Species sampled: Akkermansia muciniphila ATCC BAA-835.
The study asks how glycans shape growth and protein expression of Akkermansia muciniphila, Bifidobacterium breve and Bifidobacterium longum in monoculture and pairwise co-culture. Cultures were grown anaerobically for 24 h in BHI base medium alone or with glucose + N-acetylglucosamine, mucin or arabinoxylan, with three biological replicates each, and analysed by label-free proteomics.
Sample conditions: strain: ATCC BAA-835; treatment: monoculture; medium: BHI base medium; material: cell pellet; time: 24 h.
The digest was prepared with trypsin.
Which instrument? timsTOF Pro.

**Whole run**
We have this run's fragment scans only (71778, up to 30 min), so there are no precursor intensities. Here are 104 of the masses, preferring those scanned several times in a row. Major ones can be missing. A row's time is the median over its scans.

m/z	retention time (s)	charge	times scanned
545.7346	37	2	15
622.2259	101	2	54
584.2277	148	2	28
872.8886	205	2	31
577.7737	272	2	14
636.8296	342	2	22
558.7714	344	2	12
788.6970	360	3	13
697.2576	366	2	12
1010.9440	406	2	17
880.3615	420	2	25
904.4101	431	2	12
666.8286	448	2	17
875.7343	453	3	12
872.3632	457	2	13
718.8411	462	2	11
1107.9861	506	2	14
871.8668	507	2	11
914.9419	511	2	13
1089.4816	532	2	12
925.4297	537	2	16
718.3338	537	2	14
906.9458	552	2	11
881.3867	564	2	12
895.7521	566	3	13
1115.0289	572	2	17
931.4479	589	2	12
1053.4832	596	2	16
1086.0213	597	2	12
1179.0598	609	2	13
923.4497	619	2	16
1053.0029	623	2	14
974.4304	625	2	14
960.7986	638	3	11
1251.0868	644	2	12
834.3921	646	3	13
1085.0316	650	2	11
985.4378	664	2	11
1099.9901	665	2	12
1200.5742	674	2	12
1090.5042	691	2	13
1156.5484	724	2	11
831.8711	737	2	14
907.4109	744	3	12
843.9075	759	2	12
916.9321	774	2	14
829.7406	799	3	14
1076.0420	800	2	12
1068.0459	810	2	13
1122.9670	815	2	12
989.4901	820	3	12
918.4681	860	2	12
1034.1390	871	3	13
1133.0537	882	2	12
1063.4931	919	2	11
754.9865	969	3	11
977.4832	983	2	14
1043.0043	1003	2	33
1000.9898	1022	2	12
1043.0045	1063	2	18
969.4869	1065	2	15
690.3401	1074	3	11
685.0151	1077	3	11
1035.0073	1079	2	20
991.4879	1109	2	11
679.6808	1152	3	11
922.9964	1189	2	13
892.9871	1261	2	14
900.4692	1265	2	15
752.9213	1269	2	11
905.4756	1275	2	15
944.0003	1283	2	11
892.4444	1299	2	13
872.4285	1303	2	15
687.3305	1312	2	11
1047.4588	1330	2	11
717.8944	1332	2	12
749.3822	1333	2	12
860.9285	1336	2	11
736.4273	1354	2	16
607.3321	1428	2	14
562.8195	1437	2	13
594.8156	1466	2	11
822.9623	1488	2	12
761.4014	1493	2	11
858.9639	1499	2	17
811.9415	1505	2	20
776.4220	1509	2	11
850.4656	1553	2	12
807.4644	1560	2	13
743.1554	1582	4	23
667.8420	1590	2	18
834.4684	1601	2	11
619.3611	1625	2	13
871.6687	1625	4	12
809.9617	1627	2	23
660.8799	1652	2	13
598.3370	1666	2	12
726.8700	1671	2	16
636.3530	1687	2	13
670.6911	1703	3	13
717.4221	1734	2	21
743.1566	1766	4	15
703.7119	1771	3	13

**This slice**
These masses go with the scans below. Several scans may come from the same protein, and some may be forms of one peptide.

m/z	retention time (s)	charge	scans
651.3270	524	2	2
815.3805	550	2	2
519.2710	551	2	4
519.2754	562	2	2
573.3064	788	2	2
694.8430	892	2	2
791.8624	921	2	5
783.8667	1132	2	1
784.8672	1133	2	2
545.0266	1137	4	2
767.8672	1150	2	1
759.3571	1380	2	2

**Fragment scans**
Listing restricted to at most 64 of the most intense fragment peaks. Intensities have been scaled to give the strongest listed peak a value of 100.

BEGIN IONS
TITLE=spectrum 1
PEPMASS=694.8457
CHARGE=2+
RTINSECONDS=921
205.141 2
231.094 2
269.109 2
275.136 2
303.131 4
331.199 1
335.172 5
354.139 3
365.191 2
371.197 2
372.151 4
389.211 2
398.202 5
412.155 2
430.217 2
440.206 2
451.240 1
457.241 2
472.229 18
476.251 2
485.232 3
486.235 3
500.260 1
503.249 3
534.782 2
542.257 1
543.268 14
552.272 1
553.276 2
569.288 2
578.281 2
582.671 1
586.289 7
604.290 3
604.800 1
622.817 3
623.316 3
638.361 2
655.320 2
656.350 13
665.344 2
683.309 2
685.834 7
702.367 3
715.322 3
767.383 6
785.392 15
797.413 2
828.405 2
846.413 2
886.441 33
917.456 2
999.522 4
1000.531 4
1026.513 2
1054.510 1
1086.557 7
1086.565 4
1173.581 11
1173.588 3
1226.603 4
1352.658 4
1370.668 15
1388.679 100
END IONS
Best hit: SGASSLTELAHMGK (prob. 99%)
From: UDP-N-acetylglucosamine--N-acetylmuramyl-(pentapeptide) pyrophosphoryl-undecaprenol N-acetylglucosamine transferase (murG, B2UPW1)
Ion assignments: 231.094 TE internal; 303.131 b4; 335.172 y3; 372.151 b5-18; 472.229 y4; 485.232 b6-18; 500.260 y9^2+; 503.249 b6; 534.782 y10-18^2+; 543.268 y5; 604.290 b7; 622.817 y12^2+; 623.316 y12^2+ 13C; 656.350 y6; 685.834 precursor-18^2+; 715.322 b8-18; 767.383 y7-18; 785.392 y7; 828.405 b9-18; 846.413 b9; 886.441 y8; 917.456 b10; 999.522 y9; 1000.531 y9 13C; 1026.513 a11; 1054.510 b11; 1086.565 y10; 1173.588 y11; 1226.603 y12-18; 1388.679 precursor

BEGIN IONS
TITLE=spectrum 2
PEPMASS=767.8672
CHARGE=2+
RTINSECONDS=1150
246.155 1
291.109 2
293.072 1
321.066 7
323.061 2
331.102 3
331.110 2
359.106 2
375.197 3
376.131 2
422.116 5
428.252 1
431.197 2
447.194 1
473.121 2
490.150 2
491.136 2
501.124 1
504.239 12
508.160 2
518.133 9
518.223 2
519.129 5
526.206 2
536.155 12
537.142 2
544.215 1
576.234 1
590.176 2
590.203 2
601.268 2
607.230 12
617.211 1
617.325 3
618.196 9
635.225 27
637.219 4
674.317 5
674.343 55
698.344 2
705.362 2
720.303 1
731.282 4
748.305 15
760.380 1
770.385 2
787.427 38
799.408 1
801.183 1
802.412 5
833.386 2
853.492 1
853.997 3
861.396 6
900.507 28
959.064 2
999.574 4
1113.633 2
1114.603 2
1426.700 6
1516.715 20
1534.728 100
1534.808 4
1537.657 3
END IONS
Best hit: C[Carbamidomethyl]C[Carbamidomethyl]TNVLLGIEEAR (prob. 99%)
From: UDP-N-acetylglucosamine--N-acetylmuramyl-(pentapeptide) pyrophosphoryl-undecaprenol N-acetylglucosamine transferase (murG, B2UPW1)
Ion assignments: 246.155 y2; 293.072 a2; 321.066 b2; 375.197 y3; 422.116 b3; 428.252 TNVL internal; 504.239 y4; 508.160 a4; 519.129 b4-17; 536.155 b4; 607.230 a5; 617.211 b5-18; 617.325 y5; 618.196 b5-17; 635.225 b5; 674.343 y6; 731.282 b6-17; 748.305 b6; 787.427 y7; 861.396 b7; 900.507 y8; 999.574 y9; 1113.633 y10; 1534.728 precursor

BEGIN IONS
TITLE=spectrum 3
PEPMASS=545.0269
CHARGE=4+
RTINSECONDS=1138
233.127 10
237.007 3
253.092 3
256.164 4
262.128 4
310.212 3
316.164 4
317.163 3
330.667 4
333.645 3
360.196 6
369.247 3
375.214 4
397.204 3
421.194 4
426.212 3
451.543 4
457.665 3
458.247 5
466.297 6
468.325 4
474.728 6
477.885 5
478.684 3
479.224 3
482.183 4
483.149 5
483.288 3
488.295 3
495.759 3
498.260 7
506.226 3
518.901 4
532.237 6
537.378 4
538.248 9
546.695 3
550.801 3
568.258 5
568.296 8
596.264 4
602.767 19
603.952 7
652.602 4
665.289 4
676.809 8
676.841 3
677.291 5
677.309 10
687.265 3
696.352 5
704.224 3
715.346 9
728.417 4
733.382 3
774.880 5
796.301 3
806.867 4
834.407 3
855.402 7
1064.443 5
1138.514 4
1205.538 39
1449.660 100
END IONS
Best hit: AALLVPYPFAADDHQAHNAR (prob. 99%)
From: UDP-N-acetylglucosamine--N-acetylmuramyl-(pentapeptide) pyrophosphoryl-undecaprenol N-acetylglucosamine transferase (murG, B2UPW1)
Ion assignments: 253.092 DH internal; 256.164 b3; 310.212 LVP internal; 316.164 PFA internal; 360.196 y3; 369.247 b4; 451.543 y12^3+; 468.325 b5; 474.728 y8^2+; 532.237 y9^2+; 538.248 y14^3+; 568.296 y5; 676.809 y12^2+; 677.309 y12^2+ 13C; 696.352 y6; 806.867 y14^2+; 855.402 y15^2+; 1205.538 y11; 1449.660 y13

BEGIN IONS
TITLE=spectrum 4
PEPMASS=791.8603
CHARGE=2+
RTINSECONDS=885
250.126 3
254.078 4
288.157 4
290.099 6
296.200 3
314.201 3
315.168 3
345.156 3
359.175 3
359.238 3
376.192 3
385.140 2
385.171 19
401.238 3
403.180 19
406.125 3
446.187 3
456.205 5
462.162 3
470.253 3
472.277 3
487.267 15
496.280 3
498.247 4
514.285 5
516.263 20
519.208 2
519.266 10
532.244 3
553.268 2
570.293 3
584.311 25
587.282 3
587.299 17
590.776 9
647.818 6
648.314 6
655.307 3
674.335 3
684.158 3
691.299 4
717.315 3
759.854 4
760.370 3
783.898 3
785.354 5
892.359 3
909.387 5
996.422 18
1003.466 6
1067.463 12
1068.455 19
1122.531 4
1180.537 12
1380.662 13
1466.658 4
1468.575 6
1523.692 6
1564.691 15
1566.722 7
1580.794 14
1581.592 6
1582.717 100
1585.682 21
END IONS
Best hit: DSSLLASM[Oxidation]NEC[Carbamidomethyl]ALR (prob. 99%)
From: UDP-N-acetylglucosamine--N-acetylmuramyl-(pentapeptide) pyrophosphoryl-undecaprenol N-acetylglucosamine transferase (murG, B2UPW1)
Ion assignments: 290.099 b3; 345.156 C[Carbamidomethyl]AL internal; 359.238 y3; 385.171 b4-18; 401.238 SSLL internal; 403.180 b4; 446.187 y7-18^2+; 498.247 b5-18; 516.263 b5; 519.266 y4; 587.299 b6; 590.776 y10^2+; 648.314 y5; 674.335 b7; 892.359 y7-17; 909.387 y7; 996.422 y8; 1003.466 y9-64; 1067.463 y9; 1180.537 y10; 1380.662 y12; 1582.717 precursor

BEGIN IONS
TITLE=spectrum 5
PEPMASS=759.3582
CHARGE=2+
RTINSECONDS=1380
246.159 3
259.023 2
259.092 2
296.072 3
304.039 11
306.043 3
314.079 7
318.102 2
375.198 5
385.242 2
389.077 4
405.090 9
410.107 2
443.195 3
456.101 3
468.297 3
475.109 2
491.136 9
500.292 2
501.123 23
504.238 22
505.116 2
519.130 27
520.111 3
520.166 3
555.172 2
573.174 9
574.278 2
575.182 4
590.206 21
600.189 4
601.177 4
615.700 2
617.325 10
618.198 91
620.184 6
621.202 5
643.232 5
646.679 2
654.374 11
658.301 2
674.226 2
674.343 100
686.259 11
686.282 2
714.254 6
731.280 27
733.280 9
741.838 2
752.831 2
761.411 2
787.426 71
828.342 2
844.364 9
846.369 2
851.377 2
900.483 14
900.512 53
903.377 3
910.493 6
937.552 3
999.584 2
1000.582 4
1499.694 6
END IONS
Relative to scan 2, the neutral mass is about 17.02 Da lighter. Shared peaks include that scan's y3, y4, y5, y6, y7, y8 and y9. Moved by the same mass: scan 2's b2 to 304.039, b3 to 405.090, b4 to 519.130, b5 to 618.198, b6 to 731.280.
Best hit: C[Pyro-carbamidomethyl]C[Carbamidomethyl]TNVLLGIEEAR (prob. 90%)
From: UDP-N-acetylglucosamine--N-acetylmuramyl-(pentapeptide) pyrophosphoryl-undecaprenol N-acetylglucosamine transferase (murG, B2UPW1)
Ion assignments: 259.092 EE internal; 304.039 b2; 375.198 y3; 405.090 b3; 491.136 a4; 500.292 y9^2+; 501.123 b4-18; 504.238 y4; 519.130 b4; 590.206 a5; 600.189 b5-18; 601.177 b5-17; 617.325 y5; 618.198 b5; 674.343 y6; 714.254 b6-17; 731.280 b6; 787.426 y7; 844.364 b7; 900.512 y8; 999.584 y9

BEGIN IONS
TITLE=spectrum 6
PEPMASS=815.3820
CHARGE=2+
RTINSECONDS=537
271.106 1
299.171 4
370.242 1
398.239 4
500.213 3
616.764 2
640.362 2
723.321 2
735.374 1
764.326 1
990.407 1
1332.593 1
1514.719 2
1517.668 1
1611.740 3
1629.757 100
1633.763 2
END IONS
Best hit: IANVIEHTDHAASHD (prob. 90%)
From: UDP-N-acetylglucosamine--N-acetylmuramyl-(pentapeptide) pyrophosphoryl-undecaprenol N-acetylglucosamine transferase (murG, B2UPW1)
Ion assignments: 271.106 y2; 299.171 b3; 370.242 a4; 398.239 b4; 500.213 y5; 616.764 y11^2+; 640.362 b6; 723.321 y13^2+; 990.407 y9; 1629.757 precursor

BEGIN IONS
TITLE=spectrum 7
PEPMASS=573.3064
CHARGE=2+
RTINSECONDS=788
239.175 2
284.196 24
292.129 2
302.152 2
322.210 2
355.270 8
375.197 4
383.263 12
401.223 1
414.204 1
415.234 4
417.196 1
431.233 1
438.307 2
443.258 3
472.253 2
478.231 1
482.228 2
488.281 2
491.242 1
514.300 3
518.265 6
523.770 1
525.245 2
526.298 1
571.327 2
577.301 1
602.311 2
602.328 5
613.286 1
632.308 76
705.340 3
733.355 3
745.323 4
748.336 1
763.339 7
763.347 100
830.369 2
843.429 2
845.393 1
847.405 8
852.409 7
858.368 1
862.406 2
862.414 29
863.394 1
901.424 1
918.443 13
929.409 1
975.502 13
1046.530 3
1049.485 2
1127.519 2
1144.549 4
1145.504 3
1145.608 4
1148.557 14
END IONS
Best hit: VALVMGGSQGAR (prob. 99%)
From: UDP-N-acetylglucosamine--N-acetylmuramyl-(pentapeptide) pyrophosphoryl-undecaprenol N-acetylglucosamine transferase (murG, B2UPW1)
Ion assignments: 284.196 b3; 355.270 a4; 383.263 b4; 414.204 y4-17; 415.234 ALVM internal; 431.233 y4; 514.300 b5; 518.265 y5; 523.770 y11^2+; 571.327 b6; 632.308 y7; 763.347 y8; 843.429 b9; 845.393 y9-17; 862.414 y9; 975.502 y10; 1046.530 y11; 1145.608 precursor

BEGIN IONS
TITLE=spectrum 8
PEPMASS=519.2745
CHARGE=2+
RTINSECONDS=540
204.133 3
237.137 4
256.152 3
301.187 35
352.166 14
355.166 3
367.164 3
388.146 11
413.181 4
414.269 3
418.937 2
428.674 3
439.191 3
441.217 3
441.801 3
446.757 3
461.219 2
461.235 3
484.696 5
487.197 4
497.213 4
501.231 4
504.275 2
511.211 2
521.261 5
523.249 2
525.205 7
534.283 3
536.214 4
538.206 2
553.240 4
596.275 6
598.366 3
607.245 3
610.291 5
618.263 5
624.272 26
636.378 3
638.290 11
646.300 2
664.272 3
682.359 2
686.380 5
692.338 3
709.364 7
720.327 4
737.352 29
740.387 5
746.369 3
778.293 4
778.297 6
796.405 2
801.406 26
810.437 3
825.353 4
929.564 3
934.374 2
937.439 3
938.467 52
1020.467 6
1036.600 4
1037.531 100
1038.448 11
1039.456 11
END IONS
Best hit: VHDSNALPGK (prob. 90%)
From: UDP-N-acetylglucosamine--N-acetylmuramyl-(pentapeptide) pyrophosphoryl-undecaprenol N-acetylglucosamine transferase (murG, B2UPW1)
Ion assignments: 204.133 y2; 237.137 b2; 301.187 y3; 352.166 b3; 388.146 DSNA internal; 414.269 y4; 439.191 b4; 461.219 y9-17^2+; 536.214 b5-17; 553.240 b5; 596.275 a6; 607.245 b6-17; 624.272 b6; 686.380 y7; 709.364 a7; 720.327 b7-17; 737.352 b7; 801.406 y8; 938.467 y9; 1037.531 precursor

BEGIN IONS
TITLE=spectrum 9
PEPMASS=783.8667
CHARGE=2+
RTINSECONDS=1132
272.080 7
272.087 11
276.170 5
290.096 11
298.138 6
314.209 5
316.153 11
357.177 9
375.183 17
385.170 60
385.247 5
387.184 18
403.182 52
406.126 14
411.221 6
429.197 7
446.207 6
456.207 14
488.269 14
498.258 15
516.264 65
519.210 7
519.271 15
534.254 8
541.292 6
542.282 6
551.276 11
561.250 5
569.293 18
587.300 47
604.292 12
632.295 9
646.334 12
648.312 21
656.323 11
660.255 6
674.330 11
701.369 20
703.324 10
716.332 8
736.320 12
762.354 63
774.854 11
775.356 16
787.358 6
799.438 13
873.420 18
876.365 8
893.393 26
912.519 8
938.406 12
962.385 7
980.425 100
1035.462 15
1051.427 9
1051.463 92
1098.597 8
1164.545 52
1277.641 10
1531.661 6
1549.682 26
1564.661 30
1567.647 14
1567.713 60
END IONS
Against scan 4, this peptide measures about 15.99 Da lighter. Shared peaks include that scan's b3, b4, b5, b6, b7, y4 and y5. Moved by the same mass: that scan's y7 to 893.393, y8 to 980.425, y9 to 1051.463, y10 to 1164.545.
Best hit: DSSLLASMNEC[Carbamidomethyl]ALR (prob. 99%)
From: UDP-N-acetylglucosamine--N-acetylmuramyl-(pentapeptide) pyrophosphoryl-undecaprenol N-acetylglucosamine transferase (murG, B2UPW1)
Ion assignments: 272.087 b3-18; 290.096 b3; 314.209 SLL internal; 375.183 a4; 385.170 b4-18; 403.182 b4; 488.269 a5; 498.258 b5-18; 516.264 b5; 519.271 y4; 569.293 b6-18; 587.300 b6; 646.334 a7; 648.312 y5; 656.323 b7-18; 674.330 b7; 762.354 y6; 774.854 precursor-18^2+; 775.356 precursor-17^2+; 787.358 b8-18; 876.365 y7-17; 893.393 y7; 980.425 y8; 1051.463 y9; 1164.545 y10; 1277.641 y11

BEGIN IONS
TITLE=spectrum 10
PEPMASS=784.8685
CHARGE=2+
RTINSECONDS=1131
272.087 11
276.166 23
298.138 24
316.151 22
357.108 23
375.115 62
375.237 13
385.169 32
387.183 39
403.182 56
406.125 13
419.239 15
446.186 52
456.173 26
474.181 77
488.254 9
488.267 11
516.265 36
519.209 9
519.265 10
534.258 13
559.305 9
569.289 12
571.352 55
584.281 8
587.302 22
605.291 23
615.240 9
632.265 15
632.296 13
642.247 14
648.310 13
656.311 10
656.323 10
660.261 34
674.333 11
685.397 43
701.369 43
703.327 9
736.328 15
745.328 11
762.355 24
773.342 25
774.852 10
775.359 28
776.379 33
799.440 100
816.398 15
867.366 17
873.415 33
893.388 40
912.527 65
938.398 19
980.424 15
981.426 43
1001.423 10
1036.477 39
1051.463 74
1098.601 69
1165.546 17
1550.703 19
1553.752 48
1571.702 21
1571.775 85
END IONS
Best hit: DSSLLASMNEC[Carbamidomethyl]ALR isolated at M+2 (prob. 99%)
From: UDP-N-acetylglucosamine--N-acetylmuramyl-(pentapeptide) pyrophosphoryl-undecaprenol N-acetylglucosamine transferase (murG, B2UPW1)
Ion assignments: 272.087 b3-18; 385.169 b4-18; 403.182 b4; 488.267 a5; 516.265 b5; 519.265 y4; 559.305 a6; 569.289 b6-18; 587.302 b6; 648.310 y5; 656.323 b7-18; 674.333 b7; 745.328 y6-17; 762.355 y6; 774.852 precursor-18^2+; 775.359 precursor-18^2+ 13C; 893.388 y7; 980.424 y8; 981.426 y8 13C; 1051.463 y9

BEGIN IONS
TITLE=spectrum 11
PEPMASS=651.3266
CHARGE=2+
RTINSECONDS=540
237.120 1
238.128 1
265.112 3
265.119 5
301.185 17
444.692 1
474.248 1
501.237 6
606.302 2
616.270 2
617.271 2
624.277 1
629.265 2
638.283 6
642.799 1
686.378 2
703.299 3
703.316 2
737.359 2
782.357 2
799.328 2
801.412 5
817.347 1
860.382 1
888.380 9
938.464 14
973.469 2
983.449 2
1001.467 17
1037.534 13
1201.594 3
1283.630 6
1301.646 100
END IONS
Relative to scan 8, this peptide measures about 264.10 Da heavier. Shared peaks include scan 8's y3, y7, y8 and y9. Moved by the same mass: scan 8's b2 to 501.237 (b4 here), b3 to 616.270 (b5 here), b4 to 703.299 (b6 here), b5 to 817.347 (b7 here), b6 to 888.380 (b8 here).
Best hit: TYVHDSNALPGK (prob. 99%)
From: UDP-N-acetylglucosamine--N-acetylmuramyl-(pentapeptide) pyrophosphoryl-undecaprenol N-acetylglucosamine transferase (murG, B2UPW1)
Ion assignments: 237.120 a2; 265.119 b2; 301.185 y3; 444.692 b8^2+; 501.237 b4; 616.270 b5; 686.378 y7; 703.299 b6; 799.328 b7-18; 801.412 y8; 817.347 b7; 860.382 a8; 888.380 b8; 938.464 y9; 973.469 a9; 983.449 b9-18; 1001.467 b9; 1037.534 y10; 1301.646 precursor

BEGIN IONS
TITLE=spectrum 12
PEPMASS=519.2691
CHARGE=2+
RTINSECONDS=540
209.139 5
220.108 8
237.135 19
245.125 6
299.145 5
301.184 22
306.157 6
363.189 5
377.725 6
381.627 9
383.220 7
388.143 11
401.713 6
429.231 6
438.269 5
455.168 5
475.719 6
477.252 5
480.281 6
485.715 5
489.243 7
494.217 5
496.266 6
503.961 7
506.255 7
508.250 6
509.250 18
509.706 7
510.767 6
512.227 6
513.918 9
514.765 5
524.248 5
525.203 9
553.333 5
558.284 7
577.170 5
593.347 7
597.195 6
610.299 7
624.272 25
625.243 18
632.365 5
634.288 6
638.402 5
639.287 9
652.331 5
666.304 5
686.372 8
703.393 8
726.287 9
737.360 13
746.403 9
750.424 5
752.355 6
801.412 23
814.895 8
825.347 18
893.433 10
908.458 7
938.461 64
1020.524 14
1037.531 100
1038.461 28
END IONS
Same precursor as scan 8 and at about the same time. The peaks in common include scan 8's b2, b6, b7, y3, y7, y8 and y9.
Best hit: VHDSNALPGK (prob. 98%)
From: UDP-N-acetylglucosamine--N-acetylmuramyl-(pentapeptide) pyrophosphoryl-undecaprenol N-acetylglucosamine transferase (murG, B2UPW1)
Ion assignments: 209.139 a2; 237.135 b2; 301.184 y3; 388.143 DSNA internal; 510.767 precursor-17^2+; 624.272 b6; 686.372 y7; 737.360 b7; 801.412 y8; 938.461 y9; 1037.531 precursor

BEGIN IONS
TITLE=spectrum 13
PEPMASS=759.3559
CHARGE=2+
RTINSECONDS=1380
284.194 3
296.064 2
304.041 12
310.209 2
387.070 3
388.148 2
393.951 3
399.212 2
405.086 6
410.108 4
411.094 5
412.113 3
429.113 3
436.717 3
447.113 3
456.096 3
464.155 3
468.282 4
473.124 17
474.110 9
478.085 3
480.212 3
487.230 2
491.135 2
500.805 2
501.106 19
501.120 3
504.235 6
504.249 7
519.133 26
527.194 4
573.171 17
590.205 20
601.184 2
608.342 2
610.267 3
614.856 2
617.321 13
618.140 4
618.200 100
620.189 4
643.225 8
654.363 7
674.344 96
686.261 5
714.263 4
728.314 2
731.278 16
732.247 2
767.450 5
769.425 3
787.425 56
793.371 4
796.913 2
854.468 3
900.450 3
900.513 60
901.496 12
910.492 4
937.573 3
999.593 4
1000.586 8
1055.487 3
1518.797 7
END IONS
The same precursor as scan 5 and at about the same time. Shared peaks include scan 5's b5, b6, y4, y5, y6, y7, y8 and y9.
Best hit: C[Pyro-carbamidomethyl]C[Carbamidomethyl]TNVLLGIEEAR (prob. 90%)
From: UDP-N-acetylglucosamine--N-acetylmuramyl-(pentapeptide) pyrophosphoryl-undecaprenol N-acetylglucosamine transferase (murG, B2UPW1)
Ion assignments: 284.194 LLG internal; 304.041 b2; 405.086 b3; 491.135 a4; 501.120 b4-18; 504.235 y4; 519.133 b4; 590.205 a5; 601.184 b5-17; 617.321 y5; 618.200 b5; 674.344 y6; 714.263 b6-17; 731.278 b6; 769.425 y7-18; 787.425 y7; 900.513 y8; 999.593 y9

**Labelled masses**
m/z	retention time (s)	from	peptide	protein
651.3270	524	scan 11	TYVHDSNALPGK	murG
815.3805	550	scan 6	IANVIEHTDHAASHD	murG
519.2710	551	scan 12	VHDSNALPGK	murG
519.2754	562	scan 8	VHDSNALPGK	murG
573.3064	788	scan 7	VALVMGGSQGAR	murG
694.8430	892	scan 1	SGASSLTELAHMGK	murG
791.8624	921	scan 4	DSSLLASM[Oxidation]NEC[Carbamidomethyl]ALR	murG
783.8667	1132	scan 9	DSSLLASMNEC[Carbamidomethyl]ALR	murG
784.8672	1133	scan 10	DSSLLASMNEC[Carbamidomethyl]ALR isolated at M+2	murG
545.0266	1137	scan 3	AALLVPYPFAADDHQAHNAR	murG
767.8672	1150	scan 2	C[Carbamidomethyl]C[Carbamidomethyl]TNVLLGIEEAR	murG
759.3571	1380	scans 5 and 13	C[Pyro-carbamidomethyl]C[Carbamidomethyl]TNVLLGIEEAR	murG

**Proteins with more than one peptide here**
- Scans 1, 2, 3, 4, 5, 6, 7, 8, 9, 10, 11, 12 and 13: 8 peptides of UDP-N-acetylglucosamine--N-acetylmuramyl-(pentapeptide) pyrophosphoryl-undecaprenol N-acetylglucosamine transferase (murG, B2UPW1). These scans cover residues 127-138, 146-158, 198-209, 273-306, 337-350 and 360-374 of its 374 residues.